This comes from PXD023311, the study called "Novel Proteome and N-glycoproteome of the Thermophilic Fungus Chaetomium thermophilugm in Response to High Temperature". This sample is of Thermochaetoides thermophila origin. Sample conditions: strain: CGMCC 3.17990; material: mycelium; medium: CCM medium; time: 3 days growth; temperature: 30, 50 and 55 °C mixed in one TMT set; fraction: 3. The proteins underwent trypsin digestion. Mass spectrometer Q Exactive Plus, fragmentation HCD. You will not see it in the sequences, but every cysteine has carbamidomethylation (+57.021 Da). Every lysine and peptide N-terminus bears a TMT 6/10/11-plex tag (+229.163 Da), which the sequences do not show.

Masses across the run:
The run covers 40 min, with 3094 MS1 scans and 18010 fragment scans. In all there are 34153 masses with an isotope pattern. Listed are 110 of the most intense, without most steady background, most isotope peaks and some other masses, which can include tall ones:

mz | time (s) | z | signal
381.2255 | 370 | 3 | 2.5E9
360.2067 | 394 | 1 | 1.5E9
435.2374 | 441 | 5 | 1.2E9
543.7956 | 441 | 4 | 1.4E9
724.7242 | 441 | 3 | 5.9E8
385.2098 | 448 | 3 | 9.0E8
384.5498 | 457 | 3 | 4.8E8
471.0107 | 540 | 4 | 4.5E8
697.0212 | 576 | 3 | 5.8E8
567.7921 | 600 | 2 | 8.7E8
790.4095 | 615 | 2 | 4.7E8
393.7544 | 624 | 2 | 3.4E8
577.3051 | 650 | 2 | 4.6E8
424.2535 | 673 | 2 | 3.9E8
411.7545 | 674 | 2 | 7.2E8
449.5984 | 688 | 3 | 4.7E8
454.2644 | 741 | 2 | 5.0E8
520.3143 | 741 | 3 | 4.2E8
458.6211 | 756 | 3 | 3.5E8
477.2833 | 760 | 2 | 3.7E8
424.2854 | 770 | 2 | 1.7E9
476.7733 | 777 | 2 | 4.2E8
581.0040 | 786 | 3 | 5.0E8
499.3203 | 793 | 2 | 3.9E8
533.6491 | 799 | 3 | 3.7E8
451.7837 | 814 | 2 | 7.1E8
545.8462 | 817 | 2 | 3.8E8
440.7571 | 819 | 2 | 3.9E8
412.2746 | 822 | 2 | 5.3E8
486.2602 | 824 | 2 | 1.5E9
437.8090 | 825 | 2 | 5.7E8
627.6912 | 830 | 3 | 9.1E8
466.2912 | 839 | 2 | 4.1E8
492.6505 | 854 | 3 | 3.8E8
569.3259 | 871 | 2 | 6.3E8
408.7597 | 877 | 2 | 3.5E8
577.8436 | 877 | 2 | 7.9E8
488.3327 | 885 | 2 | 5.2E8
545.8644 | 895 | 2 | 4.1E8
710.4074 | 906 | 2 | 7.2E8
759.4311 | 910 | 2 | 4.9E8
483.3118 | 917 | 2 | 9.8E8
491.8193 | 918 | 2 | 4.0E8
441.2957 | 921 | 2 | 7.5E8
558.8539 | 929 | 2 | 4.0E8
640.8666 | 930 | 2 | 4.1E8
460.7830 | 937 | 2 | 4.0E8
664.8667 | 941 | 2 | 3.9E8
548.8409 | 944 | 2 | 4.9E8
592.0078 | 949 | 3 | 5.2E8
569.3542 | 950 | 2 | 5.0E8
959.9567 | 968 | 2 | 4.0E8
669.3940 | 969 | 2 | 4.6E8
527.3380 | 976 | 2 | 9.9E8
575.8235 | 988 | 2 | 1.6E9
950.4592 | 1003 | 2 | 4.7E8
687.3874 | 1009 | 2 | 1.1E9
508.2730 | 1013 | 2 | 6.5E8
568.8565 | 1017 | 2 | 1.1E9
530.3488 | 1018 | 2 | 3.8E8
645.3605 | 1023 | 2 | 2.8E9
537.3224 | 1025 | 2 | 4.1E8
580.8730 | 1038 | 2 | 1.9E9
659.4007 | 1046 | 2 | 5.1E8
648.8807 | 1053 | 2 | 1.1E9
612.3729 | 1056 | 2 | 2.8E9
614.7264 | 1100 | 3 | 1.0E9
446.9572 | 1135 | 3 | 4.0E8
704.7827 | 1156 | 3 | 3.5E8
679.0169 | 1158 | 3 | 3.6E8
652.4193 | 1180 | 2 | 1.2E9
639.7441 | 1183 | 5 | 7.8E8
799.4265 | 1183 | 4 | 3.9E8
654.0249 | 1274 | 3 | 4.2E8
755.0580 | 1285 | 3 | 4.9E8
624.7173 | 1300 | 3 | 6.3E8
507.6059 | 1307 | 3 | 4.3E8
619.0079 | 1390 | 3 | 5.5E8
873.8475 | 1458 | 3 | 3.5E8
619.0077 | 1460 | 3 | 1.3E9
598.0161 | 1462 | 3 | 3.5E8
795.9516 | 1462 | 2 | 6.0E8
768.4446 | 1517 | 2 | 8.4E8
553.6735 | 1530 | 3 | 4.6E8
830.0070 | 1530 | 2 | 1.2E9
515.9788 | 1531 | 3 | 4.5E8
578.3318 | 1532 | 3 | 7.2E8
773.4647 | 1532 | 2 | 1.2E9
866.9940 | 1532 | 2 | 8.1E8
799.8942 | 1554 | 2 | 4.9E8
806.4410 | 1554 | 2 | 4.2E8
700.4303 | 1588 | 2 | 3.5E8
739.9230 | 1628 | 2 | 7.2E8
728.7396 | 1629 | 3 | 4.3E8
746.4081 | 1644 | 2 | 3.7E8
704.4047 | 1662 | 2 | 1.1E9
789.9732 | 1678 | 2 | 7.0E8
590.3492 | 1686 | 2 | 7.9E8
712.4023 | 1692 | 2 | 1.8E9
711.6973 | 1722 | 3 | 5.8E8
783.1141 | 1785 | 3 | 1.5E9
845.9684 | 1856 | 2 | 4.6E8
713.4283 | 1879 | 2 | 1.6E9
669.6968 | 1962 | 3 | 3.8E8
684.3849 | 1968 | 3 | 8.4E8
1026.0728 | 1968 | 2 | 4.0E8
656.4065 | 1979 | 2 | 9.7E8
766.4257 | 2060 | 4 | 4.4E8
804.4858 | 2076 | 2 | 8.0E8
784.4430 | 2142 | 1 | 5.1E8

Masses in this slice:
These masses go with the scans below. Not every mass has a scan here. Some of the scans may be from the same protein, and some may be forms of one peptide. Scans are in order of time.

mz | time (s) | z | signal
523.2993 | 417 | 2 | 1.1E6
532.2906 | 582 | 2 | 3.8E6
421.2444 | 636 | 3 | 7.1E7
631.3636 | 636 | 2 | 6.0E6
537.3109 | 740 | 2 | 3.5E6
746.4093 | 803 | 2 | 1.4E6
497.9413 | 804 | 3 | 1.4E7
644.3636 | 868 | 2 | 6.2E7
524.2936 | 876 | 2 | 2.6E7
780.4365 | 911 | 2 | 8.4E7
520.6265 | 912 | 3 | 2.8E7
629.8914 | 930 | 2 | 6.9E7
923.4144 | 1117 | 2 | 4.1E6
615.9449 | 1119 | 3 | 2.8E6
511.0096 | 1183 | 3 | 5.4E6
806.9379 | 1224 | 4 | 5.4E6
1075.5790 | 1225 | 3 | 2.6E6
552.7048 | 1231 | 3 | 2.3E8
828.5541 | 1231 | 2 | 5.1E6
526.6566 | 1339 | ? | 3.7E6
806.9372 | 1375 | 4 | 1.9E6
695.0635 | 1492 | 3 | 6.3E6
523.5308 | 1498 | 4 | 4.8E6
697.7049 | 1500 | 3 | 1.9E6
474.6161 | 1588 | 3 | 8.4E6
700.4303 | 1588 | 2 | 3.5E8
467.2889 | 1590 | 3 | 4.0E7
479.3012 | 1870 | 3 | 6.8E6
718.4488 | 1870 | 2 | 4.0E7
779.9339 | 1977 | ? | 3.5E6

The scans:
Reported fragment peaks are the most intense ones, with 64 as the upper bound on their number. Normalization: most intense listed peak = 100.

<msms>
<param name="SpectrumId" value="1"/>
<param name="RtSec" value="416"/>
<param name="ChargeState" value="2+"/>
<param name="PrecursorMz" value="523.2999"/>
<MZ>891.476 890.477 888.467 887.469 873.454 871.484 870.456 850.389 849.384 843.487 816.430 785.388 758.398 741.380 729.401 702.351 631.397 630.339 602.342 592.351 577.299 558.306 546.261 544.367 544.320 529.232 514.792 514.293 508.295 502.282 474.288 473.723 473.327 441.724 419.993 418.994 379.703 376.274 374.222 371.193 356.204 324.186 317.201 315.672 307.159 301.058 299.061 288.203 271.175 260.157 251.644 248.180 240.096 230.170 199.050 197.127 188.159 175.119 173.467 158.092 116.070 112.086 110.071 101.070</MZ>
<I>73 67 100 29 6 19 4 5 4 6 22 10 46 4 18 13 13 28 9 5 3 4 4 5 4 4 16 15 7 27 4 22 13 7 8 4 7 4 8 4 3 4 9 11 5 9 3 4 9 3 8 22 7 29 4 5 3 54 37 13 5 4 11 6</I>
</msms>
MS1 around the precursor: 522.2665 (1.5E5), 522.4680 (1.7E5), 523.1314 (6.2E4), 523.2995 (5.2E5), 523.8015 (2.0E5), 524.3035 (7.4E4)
Marked peaks: 175.119 -> y1 +R, 288.203 -> y2 +L, 544.320 -> y4 +QQ, 729.401 -> y6 +GQ, 317.201 -> b1 +S, 374.222 -> b2 +G, 502.282 -> b3 +Q, 630.339 -> b4 +Q, 758.398 -> b5 +Q, 871.484 -> b6 +L, 158.092 -> y1-NH3, 271.175 -> y2-NH3, 474.288 -> a3, 602.342 -> a4, 843.487 -> a6, 514.293 -> precursor-H2O^2+, 514.792 -> precursor-NH3^2+, 101.070 -> Q immonium, 112.086 -> R-NH3 immonium, 230.170 -> intact tag
Suggested sequence: SGQQQLR
Estimated probability: 0.99
Protein: SWR1-complex protein 4 (CTHT_0045120, G0S9A4, Chaetomium thermophilum)

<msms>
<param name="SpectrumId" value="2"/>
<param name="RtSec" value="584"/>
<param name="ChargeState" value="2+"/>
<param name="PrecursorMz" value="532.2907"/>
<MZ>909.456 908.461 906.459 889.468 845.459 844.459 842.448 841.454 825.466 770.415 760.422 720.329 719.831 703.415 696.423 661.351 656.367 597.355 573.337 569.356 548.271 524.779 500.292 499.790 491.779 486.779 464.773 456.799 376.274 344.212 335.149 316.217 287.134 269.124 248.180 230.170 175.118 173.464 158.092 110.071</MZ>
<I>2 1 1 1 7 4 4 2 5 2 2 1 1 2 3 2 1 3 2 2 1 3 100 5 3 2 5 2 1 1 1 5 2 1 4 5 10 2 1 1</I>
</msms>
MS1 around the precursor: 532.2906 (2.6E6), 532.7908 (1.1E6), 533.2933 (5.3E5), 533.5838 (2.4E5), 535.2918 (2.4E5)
Marked peaks: 175.118 -> y1 +R, 573.337 -> y5, 344.212 -> b1 +N, 548.271 -> b3 +M[+15.9949]G, 661.351 -> b4 +L, 760.422 -> b5 +V, 889.468 -> b6 +E, 158.092 -> y1-NH3, 287.134 -> y2-NH3, 597.355 -> b4-CH4SO, 696.423 -> b5-CH4SO, 825.466 -> b6-CH4SO, 316.217 -> a1, 500.292 -> precursor-CH4SO^2+, 230.170 -> intact tag
Suggested sequence: NM[+15.9949]GLVER
Estimated probability: 0.90
Protein: Arylalkylamine N-acetyltransferase-like protein (CTHT_0029640, G0S8E9, Chaetomium thermophilum)

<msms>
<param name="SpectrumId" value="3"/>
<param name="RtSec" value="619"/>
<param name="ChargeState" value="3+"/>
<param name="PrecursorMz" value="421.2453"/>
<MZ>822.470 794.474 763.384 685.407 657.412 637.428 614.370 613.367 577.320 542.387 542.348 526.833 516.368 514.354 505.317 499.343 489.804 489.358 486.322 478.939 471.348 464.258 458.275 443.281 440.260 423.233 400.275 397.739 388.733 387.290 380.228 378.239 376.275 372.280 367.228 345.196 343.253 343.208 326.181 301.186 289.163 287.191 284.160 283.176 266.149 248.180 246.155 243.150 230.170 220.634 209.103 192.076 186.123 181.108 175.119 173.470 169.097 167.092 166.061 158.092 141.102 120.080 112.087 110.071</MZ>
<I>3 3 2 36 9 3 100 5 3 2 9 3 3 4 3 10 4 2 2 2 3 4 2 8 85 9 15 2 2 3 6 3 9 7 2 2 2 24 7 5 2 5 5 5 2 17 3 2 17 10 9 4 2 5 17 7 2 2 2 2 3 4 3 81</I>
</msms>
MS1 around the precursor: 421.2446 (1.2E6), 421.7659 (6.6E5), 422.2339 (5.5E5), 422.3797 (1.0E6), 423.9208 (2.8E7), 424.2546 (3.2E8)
Marked peaks: 175.119 -> y1 +R, 246.155 -> y2 +A, 343.208 -> y3 +P, 440.260 -> y4 +P, 220.634 -> y4^2+, 577.320 -> y5 +H, 289.163 -> y5^2+, 763.384 -> y7 +DA, 287.191 -> b1 +G, 400.275 -> b2 +L, 499.343 -> b3 +V, 614.370 -> b4 +D, 685.407 -> b5 +A, 822.470 -> b6 +H, 158.092 -> y1-NH3, 326.181 -> y3-NH3, 423.233 -> y4-NH3, 372.280 -> a2, 471.348 -> a3, 657.412 -> a5, 794.474 -> a6, 141.102 -> int PA-CO, 169.097 -> int PA, 181.108 -> int AH-CO, 209.103 -> int AH, 266.149 -> int PPA, 110.071 -> H immonium, 112.087 -> R-NH3 immonium, 230.170 -> intact tag
Suggested sequence: GLVDAHPPAR
Estimated probability: 0.99
Protein: Putative SCP160 protein (CTHT_0044100, G0S906, Chaetomium thermophilum)

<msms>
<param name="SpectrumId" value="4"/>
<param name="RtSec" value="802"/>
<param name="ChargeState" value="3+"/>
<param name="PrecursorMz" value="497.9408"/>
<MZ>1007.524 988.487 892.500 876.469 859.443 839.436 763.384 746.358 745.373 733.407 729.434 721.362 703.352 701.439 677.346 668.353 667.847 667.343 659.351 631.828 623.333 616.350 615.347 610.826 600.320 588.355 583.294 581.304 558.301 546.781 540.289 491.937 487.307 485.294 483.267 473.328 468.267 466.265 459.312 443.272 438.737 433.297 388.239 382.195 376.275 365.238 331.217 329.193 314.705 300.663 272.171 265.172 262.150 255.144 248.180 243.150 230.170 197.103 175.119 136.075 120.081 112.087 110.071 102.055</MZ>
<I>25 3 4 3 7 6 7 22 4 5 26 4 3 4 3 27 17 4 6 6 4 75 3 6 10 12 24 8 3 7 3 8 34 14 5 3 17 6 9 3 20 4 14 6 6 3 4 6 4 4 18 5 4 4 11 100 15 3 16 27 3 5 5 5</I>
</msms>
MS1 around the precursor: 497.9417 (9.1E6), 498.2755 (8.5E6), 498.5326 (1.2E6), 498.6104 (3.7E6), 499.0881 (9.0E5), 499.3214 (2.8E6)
Marked peaks: 175.119 -> y1 +R, 272.171 -> y2 +P, 485.294 -> y4 +GR, 243.150 -> y4^2+, 600.320 -> y5 +N[+0.9840], 300.663 -> y5^2+, 763.384 -> y6 +Y, 382.195 -> y6^2+, 876.469 -> y7 +L, 438.737 -> y7^2+, 581.304 -> y10^2+ +GVE, 331.217 -> b1 +T, 388.239 -> b2 +G, 487.307 -> b3 +V, 616.350 -> b4 +E, 729.434 -> b5 +L, 892.500 -> b6 +Y, 1007.524 -> b7 +N[+0.9840], 610.826 -> b9^2+ +GR, 659.351 -> b10^2+ +P, 255.144 -> y2-NH3, 468.267 -> y4-NH3, 583.294 -> y5-NH3, 746.358 -> y6-NH3, 859.443 -> y7-NH3, 988.487 -> y8-NH3, 459.312 -> a3, 588.355 -> a4, 701.439 -> a5, 491.937 -> precursor-H2O^3+, 102.055 -> E immonium, 112.087 -> R-NH3 immonium, 136.075 -> Y immonium, 230.170 -> intact tag
Suggested sequence: TGVELYN[+0.9840]GRPR
Estimated probability: 0.99
Protein: Uncharacterized protein (CTHT_0035800, G0S715, Chaetomium thermophilum)

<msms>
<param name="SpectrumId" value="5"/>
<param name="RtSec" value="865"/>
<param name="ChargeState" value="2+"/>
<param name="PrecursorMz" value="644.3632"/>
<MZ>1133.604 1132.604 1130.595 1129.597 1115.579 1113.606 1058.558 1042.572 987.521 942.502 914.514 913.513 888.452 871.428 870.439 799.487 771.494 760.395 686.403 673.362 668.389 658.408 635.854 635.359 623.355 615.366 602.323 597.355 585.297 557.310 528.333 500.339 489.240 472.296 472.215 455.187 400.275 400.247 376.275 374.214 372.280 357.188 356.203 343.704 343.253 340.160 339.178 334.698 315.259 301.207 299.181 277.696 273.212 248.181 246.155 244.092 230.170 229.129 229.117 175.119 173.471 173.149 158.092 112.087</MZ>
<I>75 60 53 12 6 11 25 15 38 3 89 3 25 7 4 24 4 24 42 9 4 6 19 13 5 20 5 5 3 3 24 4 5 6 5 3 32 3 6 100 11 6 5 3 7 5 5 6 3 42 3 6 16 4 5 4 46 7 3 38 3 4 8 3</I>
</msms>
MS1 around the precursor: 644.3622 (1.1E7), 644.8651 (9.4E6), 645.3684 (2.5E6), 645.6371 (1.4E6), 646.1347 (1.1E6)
Marked peaks: 175.119 -> y1 +R, 246.155 -> y2 +A, 374.214 -> y3 +Q, 489.240 -> y4 +D, 602.323 -> y5 +L, 673.362 -> y6 +A, 760.395 -> y7 +S, 888.452 -> y8 +Q, 987.521 -> y9 +V, 301.207 -> b1 +A, 400.275 -> b2 +V, 528.333 -> b3 +Q, 615.366 -> b4 +S, 686.403 -> b5 +A, 799.487 -> b6 +L, 914.514 -> b7 +D, 1042.572 -> b8 +Q, 1113.606 -> b9 +A, 158.092 -> y1-NH3, 229.129 -> y2-NH3, 356.203 -> y3-H2O, 357.188 -> y3-NH3, 472.215 -> y4-NH3, 585.297 -> y5-NH3, 870.439 -> y8-H2O, 871.428 -> y8-NH3, 597.355 -> b4-H2O, 668.389 -> b5-H2O, 273.212 -> a1, 372.280 -> a2, 500.339 -> a3, 658.408 -> a5, 771.494 -> a6, 635.359 -> precursor-H2O^2+, 635.854 -> precursor-NH3^2+, 229.117 -> int LD, 244.092 -> int DQ, 112.087 -> R-NH3 immonium, 230.170 -> intact tag
Suggested sequence: AVQSALDQAR
Estimated probability: 0.99
Protein: Putative SCP160 protein (CTHT_0044100, G0S906, Chaetomium thermophilum)

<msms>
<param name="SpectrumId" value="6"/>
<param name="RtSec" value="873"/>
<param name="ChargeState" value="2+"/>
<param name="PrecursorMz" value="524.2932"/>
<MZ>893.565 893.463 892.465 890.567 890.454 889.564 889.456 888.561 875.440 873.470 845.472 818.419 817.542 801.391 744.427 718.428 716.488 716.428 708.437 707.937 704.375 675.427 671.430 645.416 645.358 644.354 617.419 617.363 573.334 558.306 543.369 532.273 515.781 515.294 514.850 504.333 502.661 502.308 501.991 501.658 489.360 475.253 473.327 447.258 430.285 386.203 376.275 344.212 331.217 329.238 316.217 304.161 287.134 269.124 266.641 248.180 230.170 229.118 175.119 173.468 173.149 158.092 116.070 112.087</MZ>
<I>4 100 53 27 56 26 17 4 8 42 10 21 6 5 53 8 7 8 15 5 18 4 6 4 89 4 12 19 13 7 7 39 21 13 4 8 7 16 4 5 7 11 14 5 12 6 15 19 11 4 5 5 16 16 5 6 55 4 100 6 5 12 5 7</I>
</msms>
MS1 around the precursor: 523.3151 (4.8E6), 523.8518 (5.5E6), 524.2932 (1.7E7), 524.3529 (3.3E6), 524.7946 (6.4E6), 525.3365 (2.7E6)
Against scan 2, the neutral mass is about 16.00 Da lighter. Recurring here: scan 2's b1, y1 and y5. Shifted by that mass: that scan's b3 to 532.273, b4 to 645.358, b5 to 744.427, b6 to 873.470.
Marked peaks: 175.119 -> y1 +R, 304.161 -> y2 +E, 573.334 -> y5 +GLV, 704.375 -> y6 +M, 344.212 -> b1 +N, 475.253 -> b2 +M, 532.273 -> b3 +G, 645.358 -> b4 +L, 744.427 -> b5 +V, 873.470 -> b6 +E, 158.092 -> y1-NH3, 287.134 -> y2-NH3, 386.203 -> y3-NH3, 316.217 -> a1, 447.258 -> a2, 617.363 -> a4, 716.428 -> a5, 845.472 -> a6, 515.294 -> precursor-H2O^2+, 515.781 -> precursor-NH3^2+, 229.118 -> int VE, 112.087 -> R-NH3 immonium, 230.170 -> intact tag
Suggested sequence: NMGLVER
Estimated probability: 0.98
Protein: Arylalkylamine N-acetyltransferase-like protein (CTHT_0029640, G0S8E9, Chaetomium thermophilum)

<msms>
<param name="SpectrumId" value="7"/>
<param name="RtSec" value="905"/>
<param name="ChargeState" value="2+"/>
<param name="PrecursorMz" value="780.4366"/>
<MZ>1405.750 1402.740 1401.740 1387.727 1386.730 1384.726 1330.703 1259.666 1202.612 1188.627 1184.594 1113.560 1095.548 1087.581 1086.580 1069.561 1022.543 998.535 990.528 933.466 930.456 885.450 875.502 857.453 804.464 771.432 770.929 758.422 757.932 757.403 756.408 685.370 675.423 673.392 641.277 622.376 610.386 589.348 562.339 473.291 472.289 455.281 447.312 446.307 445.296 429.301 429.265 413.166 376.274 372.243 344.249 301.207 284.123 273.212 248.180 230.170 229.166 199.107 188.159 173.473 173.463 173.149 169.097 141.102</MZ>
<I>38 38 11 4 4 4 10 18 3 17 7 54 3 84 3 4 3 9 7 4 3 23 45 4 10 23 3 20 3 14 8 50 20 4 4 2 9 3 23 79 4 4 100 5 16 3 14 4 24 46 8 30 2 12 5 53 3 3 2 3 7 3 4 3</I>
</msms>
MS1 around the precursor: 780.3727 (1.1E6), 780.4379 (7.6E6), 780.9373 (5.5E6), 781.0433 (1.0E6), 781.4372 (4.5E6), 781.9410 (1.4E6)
Marked peaks: 376.274 -> y1 +K, 447.312 -> y2 +A, 562.339 -> y3 +D, 675.423 -> y4 +I, 804.464 -> y5 +E, 875.502 -> y6 +A, 990.528 -> y7 +D, 1087.581 -> y8 +P, 1188.627 -> y9 +T, 1259.666 -> y10 +A, 301.207 -> b1 +A, 372.243 -> b2 +A, 473.291 -> b3 +T, 685.370 -> b5 +PD, 756.408 -> b6 +A, 885.450 -> b7 +E, 998.535 -> b8 +I, 1113.560 -> b9 +D, 1184.594 -> b10 +A, 429.301 -> y2-H2O, 1069.561 -> y8-H2O, 455.281 -> b3-H2O, 1095.548 -> b9-H2O, 273.212 -> a1, 344.249 -> a2, 445.296 -> a3, 857.453 -> a7, 771.432 -> precursor-H2O^2+, 199.107 -> int TP, 284.123 -> int PDA, 413.166 -> int PDAE, 641.277 -> int PDAEID, 230.170 -> intact tag
Suggested sequence: AATPDAEIDAK
Estimated probability: 0.99
Protein: Presequence translocated-associated motor subunit PAM17 (CTHT_0055970, G0SC53, Chaetomium thermophilum)

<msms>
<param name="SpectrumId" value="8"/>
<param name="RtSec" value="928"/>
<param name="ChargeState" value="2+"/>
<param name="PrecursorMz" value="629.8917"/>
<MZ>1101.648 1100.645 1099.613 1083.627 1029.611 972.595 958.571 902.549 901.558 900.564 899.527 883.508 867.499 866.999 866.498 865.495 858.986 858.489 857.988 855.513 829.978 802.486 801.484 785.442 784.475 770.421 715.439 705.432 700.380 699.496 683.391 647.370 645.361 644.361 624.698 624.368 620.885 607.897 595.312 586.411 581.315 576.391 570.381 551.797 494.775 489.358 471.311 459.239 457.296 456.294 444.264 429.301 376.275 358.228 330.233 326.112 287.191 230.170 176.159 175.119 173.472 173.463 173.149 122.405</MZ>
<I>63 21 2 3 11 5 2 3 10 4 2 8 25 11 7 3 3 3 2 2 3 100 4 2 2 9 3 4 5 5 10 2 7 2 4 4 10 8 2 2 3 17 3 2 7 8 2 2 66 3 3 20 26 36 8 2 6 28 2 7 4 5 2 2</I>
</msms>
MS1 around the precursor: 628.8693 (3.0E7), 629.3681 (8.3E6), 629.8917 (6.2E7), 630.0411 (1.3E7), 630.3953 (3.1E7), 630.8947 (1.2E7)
Marked peaks: 376.275 -> y1 +K, 489.358 -> y2 +I, 576.391 -> y3 +S, 705.432 -> y4 +E, 802.486 -> y5 +P, 901.558 -> y6 +V, 972.595 -> y7 +A, 287.191 -> b1 +G, 358.228 -> b2 +A, 457.296 -> b3 +V, 683.391 -> b5 +PE, 770.421 -> b6 +S, 883.508 -> b7 +I, 784.475 -> y5-H2O, 865.495 -> b7-H2O, 330.233 -> a2, 429.301 -> a3, 855.513 -> a7, 620.885 -> precursor-H2O^2+, 230.170 -> intact tag
Suggested sequence: GAVPESIK
Estimated probability: 0.99
Protein: Putative heat shock protein (CTHT_0058070, G0SCQ6, Chaetomium thermophilum)

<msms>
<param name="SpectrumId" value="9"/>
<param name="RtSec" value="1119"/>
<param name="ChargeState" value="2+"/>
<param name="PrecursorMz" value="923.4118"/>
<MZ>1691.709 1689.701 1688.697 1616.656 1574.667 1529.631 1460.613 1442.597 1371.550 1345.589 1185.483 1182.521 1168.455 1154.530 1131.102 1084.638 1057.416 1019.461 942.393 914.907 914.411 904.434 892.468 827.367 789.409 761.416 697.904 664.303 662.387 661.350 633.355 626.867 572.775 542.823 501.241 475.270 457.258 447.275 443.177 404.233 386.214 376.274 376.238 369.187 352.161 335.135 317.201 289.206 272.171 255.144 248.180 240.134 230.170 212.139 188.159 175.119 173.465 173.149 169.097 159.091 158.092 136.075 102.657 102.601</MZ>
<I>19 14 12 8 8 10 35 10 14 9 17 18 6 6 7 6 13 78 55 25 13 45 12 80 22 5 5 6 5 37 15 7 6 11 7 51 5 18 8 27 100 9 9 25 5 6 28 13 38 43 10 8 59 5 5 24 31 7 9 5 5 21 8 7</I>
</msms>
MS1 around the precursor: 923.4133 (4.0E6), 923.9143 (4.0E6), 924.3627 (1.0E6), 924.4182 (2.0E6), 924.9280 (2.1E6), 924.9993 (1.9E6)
Marked peaks: 175.119 -> y1 +R, 272.171 -> y2 +P, 386.214 -> y3 +N, 501.241 -> y4 +D, 664.303 -> y5 +Y, 827.367 -> y6 +Y, 942.393 -> y7 +D, 1057.416 -> y8 +D, 1185.483 -> y9 +Q, 1371.550 -> y10 +W, 1442.597 -> y11 +A, 1529.631 -> y12 +S, 317.201 -> b1 +S, 404.233 -> b2 +S, 475.270 -> b3 +A, 661.350 -> b4 +W, 789.409 -> b5 +Q, 904.434 -> b6 +D, 1019.461 -> b7 +D, 1182.521 -> b8 +Y, 1345.589 -> b9 +Y, 1460.613 -> b10 +D, 1574.667 -> b11 +N, 158.092 -> y1-NH3, 255.144 -> y2-NH3, 369.187 -> y3-NH3, 1168.455 -> y9-NH3, 457.258 -> b3-H2O, 289.206 -> a1, 376.238 -> a2, 447.275 -> a3, 633.355 -> a4, 761.416 -> a5, 1154.530 -> a8, 914.411 -> precursor-H2O^2+, 914.907 -> precursor-NH3^2+, 136.075 -> Y immonium, 159.091 -> W immonium, 230.170 -> intact tag
Suggested sequence: SSAWQDDYYDNPR
Estimated probability: 0.99
Protein: Putative LAS seventeen-binding protein (CTHT_0044180, G0S914, Chaetomium thermophilum)

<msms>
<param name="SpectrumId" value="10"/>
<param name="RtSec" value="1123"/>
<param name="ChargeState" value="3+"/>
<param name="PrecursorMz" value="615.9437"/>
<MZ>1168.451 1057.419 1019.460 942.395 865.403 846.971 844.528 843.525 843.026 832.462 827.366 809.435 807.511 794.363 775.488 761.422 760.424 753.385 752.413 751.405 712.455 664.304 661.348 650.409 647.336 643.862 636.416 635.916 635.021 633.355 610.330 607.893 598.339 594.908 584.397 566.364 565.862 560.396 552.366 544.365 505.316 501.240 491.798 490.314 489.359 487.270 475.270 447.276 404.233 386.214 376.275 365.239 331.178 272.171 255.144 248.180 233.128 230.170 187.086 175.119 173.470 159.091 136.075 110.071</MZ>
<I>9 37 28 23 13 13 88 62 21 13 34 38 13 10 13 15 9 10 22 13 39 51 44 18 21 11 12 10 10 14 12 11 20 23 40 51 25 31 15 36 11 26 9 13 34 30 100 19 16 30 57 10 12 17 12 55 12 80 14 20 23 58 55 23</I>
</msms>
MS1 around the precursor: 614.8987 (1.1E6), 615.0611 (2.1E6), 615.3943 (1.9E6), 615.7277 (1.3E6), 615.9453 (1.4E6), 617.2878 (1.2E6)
Same neutral mass as scan 9, at another charge and at about the same time. The peaks in common include that scan's y1, y2, y3, y4, y5, y6, y7 and y8.
Marked peaks: 175.119 -> y1 +R, 272.171 -> y2 +P, 386.214 -> y3 +N, 501.240 -> y4 +D, 664.304 -> y5 +Y, 827.366 -> y6 +Y, 942.395 -> y7 +D, 1057.419 -> y8 +D, 404.233 -> b2 +SS, 475.270 -> b3 +A, 661.348 -> b4 +W, 1019.460 -> b7 +QDD, 255.144 -> y2-NH3, 1168.451 -> y9-NH3, 447.276 -> a3, 633.355 -> a4, 136.075 -> Y immonium, 159.091 -> W immonium, 230.170 -> intact tag
Suggested sequence: SSAWQDDYYDNPR
Estimated probability: 0.99
Protein: Putative LAS seventeen-binding protein (CTHT_0044180, G0S914, Chaetomium thermophilum)

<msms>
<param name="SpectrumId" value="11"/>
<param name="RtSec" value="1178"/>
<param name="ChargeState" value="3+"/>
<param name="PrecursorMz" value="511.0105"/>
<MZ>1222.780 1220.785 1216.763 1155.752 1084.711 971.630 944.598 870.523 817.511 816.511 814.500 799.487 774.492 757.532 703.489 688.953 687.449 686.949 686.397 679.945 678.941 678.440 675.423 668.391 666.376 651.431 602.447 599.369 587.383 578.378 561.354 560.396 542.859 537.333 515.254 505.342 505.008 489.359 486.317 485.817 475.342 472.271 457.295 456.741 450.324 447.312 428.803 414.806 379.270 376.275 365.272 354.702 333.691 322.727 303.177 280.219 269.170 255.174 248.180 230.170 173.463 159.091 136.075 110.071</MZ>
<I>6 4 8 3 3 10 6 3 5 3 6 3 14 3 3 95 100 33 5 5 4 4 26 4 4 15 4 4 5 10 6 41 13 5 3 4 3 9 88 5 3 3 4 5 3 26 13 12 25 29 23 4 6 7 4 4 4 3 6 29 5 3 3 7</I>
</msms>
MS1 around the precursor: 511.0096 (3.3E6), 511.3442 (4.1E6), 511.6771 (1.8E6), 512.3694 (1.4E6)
Marked peaks: 376.275 -> y1 +K, 447.312 -> y2 +A, 560.396 -> y3 +L, 675.423 -> y4 +D, 774.492 -> y5 +V, 944.598 -> y7 +GL, 322.727 -> b2^2+ +KG, 757.532 -> b3 +L, 379.270 -> b3^2+, 428.803 -> b4^2+ +V, 971.630 -> b5 +D, 486.317 -> b5^2+, 1084.711 -> b6 +L, 542.859 -> b6^2+, 1155.752 -> b7 +A, 578.378 -> b7^2+, 505.008 -> precursor-H2O^3+, 230.170 -> intact tag, 505.342 -> precursor-H2O^3+ isotope
Suggested sequence: KGLVDLAK
Estimated probability: 0.99
Protein: BZIP domain-containing protein (CTHT_0012120, G0S127, Chaetomium thermophilum)

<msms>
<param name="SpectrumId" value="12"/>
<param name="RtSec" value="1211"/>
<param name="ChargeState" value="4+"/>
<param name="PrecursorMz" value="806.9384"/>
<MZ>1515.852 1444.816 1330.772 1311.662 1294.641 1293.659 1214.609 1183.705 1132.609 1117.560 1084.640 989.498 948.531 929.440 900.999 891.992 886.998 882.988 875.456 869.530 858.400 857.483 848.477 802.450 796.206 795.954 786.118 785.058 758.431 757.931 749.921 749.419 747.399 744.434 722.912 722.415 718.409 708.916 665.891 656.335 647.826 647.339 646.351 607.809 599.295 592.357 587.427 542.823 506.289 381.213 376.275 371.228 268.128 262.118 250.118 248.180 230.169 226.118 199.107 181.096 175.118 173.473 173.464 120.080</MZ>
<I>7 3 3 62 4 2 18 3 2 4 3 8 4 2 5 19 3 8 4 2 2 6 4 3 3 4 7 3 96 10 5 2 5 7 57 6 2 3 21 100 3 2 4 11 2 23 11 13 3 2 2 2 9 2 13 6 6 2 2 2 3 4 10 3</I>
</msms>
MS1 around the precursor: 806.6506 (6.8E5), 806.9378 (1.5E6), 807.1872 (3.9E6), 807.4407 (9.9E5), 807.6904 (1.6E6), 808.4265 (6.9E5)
Marked peaks: 175.118 -> y1 +R, 646.351 -> y6, 747.399 -> y7 +T, 875.456 -> y8 +Q, 989.498 -> y9 +N, 1117.560 -> y10 +Q, 1214.609 -> y11 +P, 607.809 -> y11^2+, 1311.662 -> y12 +P, 656.335 -> y12^2+, 587.427 -> b1 +K, 1084.640 -> b6, 542.823 -> b6^2+, 1183.705 -> b7 +V, 592.357 -> b7^2+, 1330.772 -> b8 +F, 665.891 -> b8^2+, 1444.816 -> b9 +N, 722.912 -> b9^2+, 1515.852 -> b10 +A, 758.431 -> b10^2+, 857.483 -> b12^2+ +PT, 900.999 -> b13^2+ +S, 599.295 -> y11-NH3^2+, 1293.659 -> y12-H2O, 1294.641 -> y12-NH3, 647.826 -> y12-NH3^2+, 749.419 -> b10-H2O^2+, 749.921 -> b10-NH3^2+, 848.477 -> b12-H2O^2+, 891.992 -> b13-H2O^2+, 948.531 -> b14-H2O^2+, 181.096 -> int PT-H2O, 199.107 -> int PT, 226.118 -> int PQ, 262.118 -> int FN, 120.080 -> F immonium, 230.169 -> intact tag
Suggested sequence: KPPSTDVFNAPTSIPPQNQTSSSPLR
Estimated probability: 0.99
Protein: Uncharacterized protein (CTHT_0035800, G0S715, Chaetomium thermophilum)

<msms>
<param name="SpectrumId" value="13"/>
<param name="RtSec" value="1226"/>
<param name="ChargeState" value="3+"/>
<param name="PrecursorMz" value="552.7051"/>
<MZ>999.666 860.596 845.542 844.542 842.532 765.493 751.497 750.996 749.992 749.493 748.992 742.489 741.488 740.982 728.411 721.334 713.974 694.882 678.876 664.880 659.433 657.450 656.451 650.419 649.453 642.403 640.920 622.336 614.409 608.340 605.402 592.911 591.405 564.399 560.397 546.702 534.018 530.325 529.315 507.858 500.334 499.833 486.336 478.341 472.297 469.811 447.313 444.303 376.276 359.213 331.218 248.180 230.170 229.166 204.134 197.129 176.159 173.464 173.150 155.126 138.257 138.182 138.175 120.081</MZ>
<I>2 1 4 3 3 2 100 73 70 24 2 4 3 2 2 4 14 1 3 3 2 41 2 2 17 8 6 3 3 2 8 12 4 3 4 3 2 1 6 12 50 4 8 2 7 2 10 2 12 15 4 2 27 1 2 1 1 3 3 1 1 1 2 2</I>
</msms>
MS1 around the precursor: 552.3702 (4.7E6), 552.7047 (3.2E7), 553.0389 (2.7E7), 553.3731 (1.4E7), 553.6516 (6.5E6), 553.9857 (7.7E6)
Marked peaks: 376.276 -> y1 +K, 447.313 -> y2 +A, 560.397 -> y3 +L, 657.450 -> y4 +P, 507.858 -> y5^2+ +K, 564.399 -> y6^2+ +I, 592.911 -> y7^2+ +G, 649.453 -> y8^2+ +L, 359.213 -> b1 +E, 472.297 -> b2 +L, 529.315 -> b3 +G, 642.403 -> b4 +I, 999.666 -> b5 +K, 500.334 -> b5^2+, 605.402 -> b7^2+ +PL, 640.920 -> b8^2+ +A, 331.218 -> a1, 444.303 -> a2, 614.409 -> a4, 546.702 -> precursor-H2O^3+, 230.170 -> intact tag
Suggested sequence: ELGIKPLAK
Estimated probability: 0.99
Protein: acetyl-CoA C-acetyltransferase (CTHT_0054890, G0SBV1, Chaetomium thermophilum)

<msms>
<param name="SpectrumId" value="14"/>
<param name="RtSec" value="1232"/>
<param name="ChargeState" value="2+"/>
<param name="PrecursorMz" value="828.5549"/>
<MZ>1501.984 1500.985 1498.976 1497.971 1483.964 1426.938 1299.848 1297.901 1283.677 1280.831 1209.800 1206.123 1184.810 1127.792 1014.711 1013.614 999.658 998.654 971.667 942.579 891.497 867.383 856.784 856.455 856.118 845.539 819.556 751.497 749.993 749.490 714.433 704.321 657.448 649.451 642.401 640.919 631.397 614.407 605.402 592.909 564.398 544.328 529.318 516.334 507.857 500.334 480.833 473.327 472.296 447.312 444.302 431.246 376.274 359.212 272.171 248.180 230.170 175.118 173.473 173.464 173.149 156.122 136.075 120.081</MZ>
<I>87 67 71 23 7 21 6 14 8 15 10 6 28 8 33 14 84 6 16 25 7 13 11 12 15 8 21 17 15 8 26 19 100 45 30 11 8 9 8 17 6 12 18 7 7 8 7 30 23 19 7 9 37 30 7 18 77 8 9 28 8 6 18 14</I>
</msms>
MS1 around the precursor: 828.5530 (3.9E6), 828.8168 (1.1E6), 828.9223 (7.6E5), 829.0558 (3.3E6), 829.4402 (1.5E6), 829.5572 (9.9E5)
Same neutral mass as scan 13, in a different charge state and at about the same time. The peaks in common include that scan's b8^2+, y1, y2, y4, y5^2+, y6^2+, y7^2+ and y8^2+.
Marked peaks: 376.274 -> y1 +K, 447.312 -> y2 +A, 657.448 -> y4 +PL, 1014.711 -> y5 +K, 507.857 -> y5^2+, 1127.792 -> y6 +I, 564.398 -> y6^2+, 1184.810 -> y7 +G, 592.909 -> y7^2+, 1297.901 -> y8 +L, 649.451 -> y8^2+, 359.212 -> b1 +E, 472.296 -> b2 +L, 529.318 -> b3 +G, 642.401 -> b4 +I, 999.658 -> b5 +K, 500.334 -> b5^2+, 1209.800 -> b7 +PL, 605.402 -> b7^2+, 1280.831 -> b8 +A, 640.919 -> b8^2+, 444.302 -> a2, 614.407 -> a4, 971.667 -> a5, 819.556 -> precursor-H2O^2+, 230.170 -> intact tag
Suggested sequence: ELGIKPLAK
Estimated probability: 0.99
Protein: acetyl-CoA C-acetyltransferase (CTHT_0054890, G0SBV1, Chaetomium thermophilum)
Further peaks fit a co-eluting peptide: NSLVAPTISAPK/2 at m/z 828.51, with 431.246 -> b2, 473.327 -> y2, 544.328 -> b3, 631.397 -> y4, 714.433 -> b5, 942.579 -> y7, 1013.614 -> y8

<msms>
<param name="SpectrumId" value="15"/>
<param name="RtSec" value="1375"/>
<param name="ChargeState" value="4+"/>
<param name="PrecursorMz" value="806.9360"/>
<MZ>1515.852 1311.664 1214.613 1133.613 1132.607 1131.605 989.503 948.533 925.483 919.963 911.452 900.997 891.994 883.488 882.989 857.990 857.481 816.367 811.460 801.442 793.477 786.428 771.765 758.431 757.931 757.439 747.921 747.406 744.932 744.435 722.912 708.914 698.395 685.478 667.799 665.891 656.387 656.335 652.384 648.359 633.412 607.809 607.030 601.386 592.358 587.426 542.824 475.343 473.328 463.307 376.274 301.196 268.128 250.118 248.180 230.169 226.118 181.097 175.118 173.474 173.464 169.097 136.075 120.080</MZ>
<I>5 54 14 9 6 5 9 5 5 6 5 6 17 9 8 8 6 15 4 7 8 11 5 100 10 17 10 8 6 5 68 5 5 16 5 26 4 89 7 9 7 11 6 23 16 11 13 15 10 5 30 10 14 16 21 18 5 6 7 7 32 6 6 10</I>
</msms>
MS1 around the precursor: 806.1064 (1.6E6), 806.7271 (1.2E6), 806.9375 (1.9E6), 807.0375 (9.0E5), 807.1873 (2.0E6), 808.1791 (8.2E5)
Same precursor as scan 12, but 3 min later. The peaks in common include that scan's b13^2+, y1, y7, y9, y11, y11^2+, y12 and y12^2+.
Marked peaks: 175.118 -> y1 +R, 747.406 -> y7, 989.503 -> y9 +NQ, 1214.613 -> y11 +PQ, 607.809 -> y11^2+, 1311.664 -> y12 +P, 656.335 -> y12^2+, 587.426 -> b1 +K, 542.824 -> b6^2+, 592.358 -> b7^2+ +V, 665.891 -> b8^2+ +F, 722.912 -> b9^2+ +N, 1515.852 -> b10 +A, 758.431 -> b10^2+, 857.481 -> b12^2+ +PT, 900.997 -> b13^2+ +S, 891.994 -> b13-H2O^2+, 948.533 -> b14-H2O^2+, 169.097 -> int AP, 226.118 -> int PQ, 120.080 -> F immonium, 230.169 -> intact tag, 857.990 -> b12^2+ isotope
Suggested sequence: KPPSTDVFNAPTSIPPQNQTSSSPLR
Estimated probability: 0.99
Protein: Uncharacterized protein (CTHT_0035800, G0S715, Chaetomium thermophilum)

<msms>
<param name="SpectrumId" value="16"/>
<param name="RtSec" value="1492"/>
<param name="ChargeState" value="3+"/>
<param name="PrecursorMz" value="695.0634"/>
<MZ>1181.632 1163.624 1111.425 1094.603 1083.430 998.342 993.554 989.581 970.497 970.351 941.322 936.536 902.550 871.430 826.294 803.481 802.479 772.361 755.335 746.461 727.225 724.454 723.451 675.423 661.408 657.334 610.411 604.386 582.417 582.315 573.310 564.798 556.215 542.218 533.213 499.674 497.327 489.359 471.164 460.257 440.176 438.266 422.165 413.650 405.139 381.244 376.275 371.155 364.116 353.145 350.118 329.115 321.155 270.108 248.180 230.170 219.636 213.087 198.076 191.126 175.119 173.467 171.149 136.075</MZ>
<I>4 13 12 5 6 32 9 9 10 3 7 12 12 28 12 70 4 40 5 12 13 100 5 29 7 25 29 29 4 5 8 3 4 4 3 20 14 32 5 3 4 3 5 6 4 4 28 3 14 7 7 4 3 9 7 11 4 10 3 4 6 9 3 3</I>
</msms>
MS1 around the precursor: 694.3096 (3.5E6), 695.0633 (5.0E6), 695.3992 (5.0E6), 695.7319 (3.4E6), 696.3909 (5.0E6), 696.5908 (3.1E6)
Marked peaks: 376.275 -> y1 +K, 489.359 -> y2 +L, 604.386 -> y3 +D, 675.423 -> y4 +A, 746.461 -> y5 +A, 803.481 -> y6 +G, 902.550 -> y7 +V, 989.581 -> y8 +S, 497.327 -> b3 +GPL, 610.411 -> b4 +L, 724.454 -> b5 +N, 936.536 -> b7 +PD, 993.554 -> b8 +G, 1094.603 -> b9 +T, 1181.632 -> b10 +S, 1163.624 -> b10-H2O, 582.417 -> a4, 213.087 -> int PD, 270.108 -> int PDG, 371.155 -> int PDGT, 230.170 -> intact tag
Suggested sequence: GPLLNPDGTSVGAADLK
Estimated probability: 0.99
Protein: Signal recognition particle receptor subunit beta (CTHT_0022040, G0S401, Chaetomium thermophilum)

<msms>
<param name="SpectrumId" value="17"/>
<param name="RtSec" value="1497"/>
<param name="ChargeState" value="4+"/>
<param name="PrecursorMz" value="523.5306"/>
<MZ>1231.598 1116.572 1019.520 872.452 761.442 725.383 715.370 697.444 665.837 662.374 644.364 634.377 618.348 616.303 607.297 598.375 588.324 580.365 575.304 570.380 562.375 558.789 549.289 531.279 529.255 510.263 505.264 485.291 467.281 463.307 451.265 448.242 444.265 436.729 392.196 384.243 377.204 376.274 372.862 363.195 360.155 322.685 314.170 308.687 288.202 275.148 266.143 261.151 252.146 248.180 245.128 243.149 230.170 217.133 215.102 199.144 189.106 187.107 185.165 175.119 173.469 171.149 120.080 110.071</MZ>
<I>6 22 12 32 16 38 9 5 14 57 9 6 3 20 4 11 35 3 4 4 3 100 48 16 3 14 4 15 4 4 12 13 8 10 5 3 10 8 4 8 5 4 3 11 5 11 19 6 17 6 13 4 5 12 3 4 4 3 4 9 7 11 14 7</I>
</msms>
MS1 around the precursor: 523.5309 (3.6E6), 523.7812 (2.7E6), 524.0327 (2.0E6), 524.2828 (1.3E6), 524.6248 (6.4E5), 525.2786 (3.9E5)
Marked peaks: 175.119 -> y1 +R, 288.202 -> y2 +I, 451.265 -> y3 +Y, 588.324 -> y4 +H, 725.383 -> y5 +H, 363.195 -> y5^2+, 872.452 -> y6 +F, 436.729 -> y6^2+, 1019.520 -> y7 +F, 510.263 -> y7^2+, 1116.572 -> y8 +P, 558.789 -> y8^2+, 372.862 -> y8^3+, 1231.598 -> y9 +D, 616.303 -> y9^2+, 665.837 -> y10^2+ +V, 715.370 -> y11^2+ +V, 377.204 -> b1 +M[+15.9949], 448.242 -> b2 +A, 549.289 -> b3 +T, 662.374 -> b4 +I, 761.442 -> b5 +V, 607.297 -> y9-H2O^2+, 384.243 -> b2-CH4SO, 485.291 -> b3-CH4SO, 531.279 -> b3-H2O, 598.375 -> b4-CH4SO, 644.364 -> b4-H2O, 697.444 -> b5-CH4SO, 634.377 -> a4, 171.149 -> int VV-CO, 187.107 -> int VD-CO, 199.144 -> int VV, 215.102 -> int VD, 217.133 -> int PF-CO, 245.128 -> int PF, 314.170 -> int VVD, 360.155 -> int DPF, 392.196 -> int PFF, 529.255 -> int PFFH, 110.071 -> H immonium, 120.080 -> F immonium, 230.170 -> intact tag
Suggested sequence: M[+15.9949]ATIVVDPFFHHYIR
Estimated probability: 0.99
Protein: Putative SCP160 protein (CTHT_0044100, G0S906, Chaetomium thermophilum)

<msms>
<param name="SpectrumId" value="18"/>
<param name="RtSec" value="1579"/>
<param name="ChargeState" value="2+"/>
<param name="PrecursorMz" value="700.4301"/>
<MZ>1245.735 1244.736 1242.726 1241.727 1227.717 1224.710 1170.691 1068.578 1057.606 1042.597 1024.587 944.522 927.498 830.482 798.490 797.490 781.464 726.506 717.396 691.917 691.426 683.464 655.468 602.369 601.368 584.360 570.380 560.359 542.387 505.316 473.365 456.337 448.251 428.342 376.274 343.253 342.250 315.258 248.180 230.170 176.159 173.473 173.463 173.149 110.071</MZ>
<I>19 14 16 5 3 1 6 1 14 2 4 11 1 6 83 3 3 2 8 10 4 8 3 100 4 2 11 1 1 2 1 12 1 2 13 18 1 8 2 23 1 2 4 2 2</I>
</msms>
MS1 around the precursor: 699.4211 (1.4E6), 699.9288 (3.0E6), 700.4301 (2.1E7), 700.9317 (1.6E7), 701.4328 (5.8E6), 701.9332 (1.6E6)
Marked peaks: 376.274 -> y1 +K, 505.316 -> y2 +E, 602.369 -> y3 +P, 717.396 -> y4 +D, 830.482 -> y5 +L, 944.522 -> y6 +N, 1057.606 -> y7 +L, 343.253 -> b1 +L, 456.337 -> b2 +L, 570.380 -> b3 +N, 683.464 -> b4 +L, 798.490 -> b5 +D, 1024.587 -> b7 +PE, 584.360 -> y3-H2O, 927.498 -> y6-NH3, 781.464 -> b5-NH3, 315.258 -> a1, 428.342 -> a2, 542.387 -> a3, 655.468 -> a4, 691.426 -> precursor-H2O^2+, 691.917 -> precursor-NH3^2+, 230.170 -> intact tag
Suggested sequence: LLNLDPEK
Estimated probability: 0.99
Protein: acetyl-CoA C-acetyltransferase (CTHT_0054890, G0SBV1, Chaetomium thermophilum)

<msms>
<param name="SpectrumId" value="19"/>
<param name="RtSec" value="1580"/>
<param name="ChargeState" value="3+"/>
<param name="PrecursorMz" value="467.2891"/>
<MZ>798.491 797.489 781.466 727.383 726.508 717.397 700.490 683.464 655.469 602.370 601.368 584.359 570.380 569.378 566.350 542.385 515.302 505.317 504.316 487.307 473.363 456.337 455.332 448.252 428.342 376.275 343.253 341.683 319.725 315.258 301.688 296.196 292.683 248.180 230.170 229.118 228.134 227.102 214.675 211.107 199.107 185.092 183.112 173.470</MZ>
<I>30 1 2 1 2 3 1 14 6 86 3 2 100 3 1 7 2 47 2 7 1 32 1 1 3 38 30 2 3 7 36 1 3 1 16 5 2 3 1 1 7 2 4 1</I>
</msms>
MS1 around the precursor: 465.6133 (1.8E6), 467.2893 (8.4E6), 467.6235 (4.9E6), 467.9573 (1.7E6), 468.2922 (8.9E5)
The same neutral mass as scan 18, in a different charge state and at about the same time. The peaks in common include that scan's b2, b3, b4, b5, y1, y2, y3 and y4.
Marked peaks: 376.275 -> y1 +K, 505.317 -> y2 +E, 602.370 -> y3 +P, 301.688 -> y3^2+, 717.397 -> y4 +D, 343.253 -> b1 +L, 456.337 -> b2 +L, 570.380 -> b3 +N, 683.464 -> b4 +L, 798.491 -> b5 +D, 487.307 -> y2-H2O, 584.359 -> y3-H2O, 292.683 -> y3-H2O^2+, 781.466 -> b5-NH3, 315.258 -> a1, 428.342 -> a2, 542.385 -> a3, 655.469 -> a4, 199.107 -> int PE-CO, 227.102 -> int PE, 228.134 -> int LN, 229.118 -> int LD, 230.170 -> intact tag
Suggested sequence: LLNLDPEK
Estimated probability: 0.99
Protein: acetyl-CoA C-acetyltransferase (CTHT_0054890, G0SBV1, Chaetomium thermophilum)

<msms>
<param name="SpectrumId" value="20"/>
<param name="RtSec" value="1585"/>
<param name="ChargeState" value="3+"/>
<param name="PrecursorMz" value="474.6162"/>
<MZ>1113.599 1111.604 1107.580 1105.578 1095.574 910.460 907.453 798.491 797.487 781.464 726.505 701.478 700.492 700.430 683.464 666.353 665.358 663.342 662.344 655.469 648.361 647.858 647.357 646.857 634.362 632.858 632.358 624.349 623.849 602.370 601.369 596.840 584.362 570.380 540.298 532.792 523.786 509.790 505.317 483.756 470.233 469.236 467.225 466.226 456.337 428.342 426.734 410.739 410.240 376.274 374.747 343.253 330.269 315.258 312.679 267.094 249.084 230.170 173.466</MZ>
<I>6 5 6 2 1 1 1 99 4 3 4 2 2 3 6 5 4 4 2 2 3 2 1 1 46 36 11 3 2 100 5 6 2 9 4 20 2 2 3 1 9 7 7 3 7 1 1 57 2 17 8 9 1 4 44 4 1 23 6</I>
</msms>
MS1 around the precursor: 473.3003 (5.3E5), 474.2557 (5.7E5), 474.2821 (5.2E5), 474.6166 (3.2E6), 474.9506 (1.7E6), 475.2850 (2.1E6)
Marked peaks: -
Suggested sequence: unknown

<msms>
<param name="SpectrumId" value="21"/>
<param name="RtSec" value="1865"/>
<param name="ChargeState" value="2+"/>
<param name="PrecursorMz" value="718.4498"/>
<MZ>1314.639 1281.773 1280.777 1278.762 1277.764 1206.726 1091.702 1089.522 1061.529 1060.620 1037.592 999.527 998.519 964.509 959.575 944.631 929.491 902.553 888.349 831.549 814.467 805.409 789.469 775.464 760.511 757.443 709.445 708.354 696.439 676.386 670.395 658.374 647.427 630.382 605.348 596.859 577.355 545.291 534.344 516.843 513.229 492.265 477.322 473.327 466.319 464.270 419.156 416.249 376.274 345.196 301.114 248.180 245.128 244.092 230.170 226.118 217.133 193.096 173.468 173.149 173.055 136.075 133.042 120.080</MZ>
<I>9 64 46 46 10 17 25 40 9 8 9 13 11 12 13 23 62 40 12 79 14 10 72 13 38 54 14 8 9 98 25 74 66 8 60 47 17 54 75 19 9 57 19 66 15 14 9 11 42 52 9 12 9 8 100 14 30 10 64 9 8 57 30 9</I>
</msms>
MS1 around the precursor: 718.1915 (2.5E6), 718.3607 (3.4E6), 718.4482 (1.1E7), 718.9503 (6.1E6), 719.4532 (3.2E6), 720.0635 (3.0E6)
Marked peaks: 376.274 -> y1 +K, 477.322 -> y2 +T, 534.344 -> y3 +G, 647.427 -> y4 +I, 760.511 -> y5 +I, 831.549 -> y6 +A, 944.631 -> y7 +I, 1091.702 -> y8 +F, 345.196 -> b1 +D, 492.265 -> b2 +F, 605.348 -> b3 +I, 676.386 -> b4 +A, 789.469 -> b5 +I, 902.553 -> b6 +I, 959.575 -> b7 +G, 1060.620 -> b8 +T, 658.374 -> b4-H2O, 464.270 -> a2, 577.355 -> a3, 709.445 -> precursor-H2O^2+, 120.080 -> F immonium, 230.170 -> intact tag
Suggested sequence: DFIAIIGTK
Estimated probability: 0.99
Protein: Putative SCP160 protein (CTHT_0044100, G0S906, Chaetomium thermophilum)

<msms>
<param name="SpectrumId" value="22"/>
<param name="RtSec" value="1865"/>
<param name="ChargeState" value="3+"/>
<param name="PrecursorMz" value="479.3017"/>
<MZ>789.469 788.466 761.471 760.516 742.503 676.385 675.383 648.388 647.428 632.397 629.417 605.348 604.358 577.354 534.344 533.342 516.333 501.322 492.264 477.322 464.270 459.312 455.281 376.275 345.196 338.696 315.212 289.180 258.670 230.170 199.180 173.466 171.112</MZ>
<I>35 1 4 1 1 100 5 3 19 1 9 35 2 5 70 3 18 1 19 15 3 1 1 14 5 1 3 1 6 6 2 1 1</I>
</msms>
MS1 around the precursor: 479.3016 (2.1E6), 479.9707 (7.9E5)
The same neutral mass as scan 21, in a different charge state and at about the same time. Shared peaks include that scan's b3, b4, b5, y1, y2, y3, y4 and y5.
Marked peaks: 376.275 -> y1 +K, 477.322 -> y2 +T, 534.344 -> y3 +G, 647.428 -> y4 +I, 760.516 -> y5 +I, 345.196 -> b1 +D, 492.264 -> b2 +F, 605.348 -> b3 +I, 676.385 -> b4 +A, 789.469 -> b5 +I, 459.312 -> y2-H2O, 516.333 -> y3-H2O, 258.670 -> y3-H2O^2+, 629.417 -> y4-H2O, 315.212 -> y4-H2O^2+, 742.503 -> y5-H2O, 464.270 -> a2, 577.354 -> a3, 648.388 -> a4, 761.471 -> a5, 171.112 -> int IG, 230.170 -> intact tag
Suggested sequence: DFIAIIGTK
Estimated probability: 0.99
Protein: Putative SCP160 protein (CTHT_0044100, G0S906, Chaetomium thermophilum)

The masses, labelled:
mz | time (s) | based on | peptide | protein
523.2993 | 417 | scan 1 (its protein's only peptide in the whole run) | SGQQQLR | SWR1-complex protein 4 (G0S9A4) (rests on one peptide)
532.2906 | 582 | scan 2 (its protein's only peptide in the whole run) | NM[+15.9949]GLVER | Arylalkylamine N-acetyltransferase-like protein (G0S8E9) (rests on one peptide)
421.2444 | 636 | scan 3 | GLVDAHPPAR | Putative SCP160 protein (G0S906)
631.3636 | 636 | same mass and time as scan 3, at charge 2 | GLVDAHPPAR | Putative SCP160 protein (G0S906)
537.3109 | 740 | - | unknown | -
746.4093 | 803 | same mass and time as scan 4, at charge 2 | TGVELYN[+0.9840]GRPR | Uncharacterized protein (G0S715)
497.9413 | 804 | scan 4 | TGVELYN[+0.9840]GRPR | Uncharacterized protein (G0S715)
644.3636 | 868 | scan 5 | AVQSALDQAR | Putative SCP160 protein (G0S906)
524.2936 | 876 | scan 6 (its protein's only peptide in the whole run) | NMGLVER | Arylalkylamine N-acetyltransferase-like protein (G0S8E9) (rests on one peptide)
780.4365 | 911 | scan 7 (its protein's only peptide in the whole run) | AATPDAEIDAK | Presequence translocated-associated motor subunit PAM17 (G0SC53) (rests on one peptide)
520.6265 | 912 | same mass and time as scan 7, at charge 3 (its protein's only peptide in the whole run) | AATPDAEIDAK | Presequence translocated-associated motor subunit PAM17 (G0SC53) (rests on one peptide)
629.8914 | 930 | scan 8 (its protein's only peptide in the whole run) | GAVPESIK | Putative heat shock protein (G0SCQ6) (rests on one peptide)
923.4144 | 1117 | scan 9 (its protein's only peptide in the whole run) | SSAWQDDYYDNPR | Putative LAS seventeen-binding protein (G0S914) (rests on one peptide)
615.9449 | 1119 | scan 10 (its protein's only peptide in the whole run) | SSAWQDDYYDNPR | Putative LAS seventeen-binding protein (G0S914) (rests on one peptide)
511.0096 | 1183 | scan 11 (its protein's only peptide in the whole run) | KGLVDLAK | BZIP domain-containing protein (G0S127) (rests on one peptide)
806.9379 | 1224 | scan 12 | KPPSTDVFNAPTSIPPQNQTSSSPLR | Uncharacterized protein (G0S715)
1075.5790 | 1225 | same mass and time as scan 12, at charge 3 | KPPSTDVFNAPTSIPPQNQTSSSPLR | Uncharacterized protein (G0S715)
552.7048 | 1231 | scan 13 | ELGIKPLAK | acetyl-CoA C-acetyltransferase (G0SBV1)
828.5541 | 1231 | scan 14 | ELGIKPLAK | acetyl-CoA C-acetyltransferase (G0SBV1)
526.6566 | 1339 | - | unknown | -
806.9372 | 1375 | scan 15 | KPPSTDVFNAPTSIPPQNQTSSSPLR | Uncharacterized protein (G0S715)
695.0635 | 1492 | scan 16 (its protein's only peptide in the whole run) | GPLLNPDGTSVGAADLK | Signal recognition particle receptor subunit beta (G0S401) (rests on one peptide)
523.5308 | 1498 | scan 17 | M[+15.9949]ATIVVDPFFHHYIR | Putative SCP160 protein (G0S906)
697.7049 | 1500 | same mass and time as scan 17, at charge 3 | M[+15.9949]ATIVVDPFFHHYIR | Putative SCP160 protein (G0S906)
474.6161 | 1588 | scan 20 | unknown | -
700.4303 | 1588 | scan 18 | LLNLDPEK | acetyl-CoA C-acetyltransferase (G0SBV1)
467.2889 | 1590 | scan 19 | LLNLDPEK | acetyl-CoA C-acetyltransferase (G0SBV1)
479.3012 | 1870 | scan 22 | DFIAIIGTK | Putative SCP160 protein (G0S906)
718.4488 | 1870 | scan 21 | DFIAIIGTK | Putative SCP160 protein (G0S906)
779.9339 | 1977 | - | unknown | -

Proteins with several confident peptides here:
- Scans 3, 5, 17, 21 and 22: 4 peptides of Putative SCP160 protein (CTHT_0044100, G0S906, Chaetomium thermophilum). These scans cover residues 201-209, 527-551 and 1190-1199 of its 1279 residues.
- Scans 4, 12 and 15: 2 peptides of Uncharacterized protein (CTHT_0035800, G0S715, Chaetomium thermophilum). These scans cover residues 20-45 and 98-108 of its 207 residues.
- Scans 13, 14, 18 and 19: 2 peptides of acetyl-CoA C-acetyltransferase (CTHT_0054890, G0SBV1, Chaetomium thermophilum). These scans cover residues 271-279 and 334-341 of its 398 residues.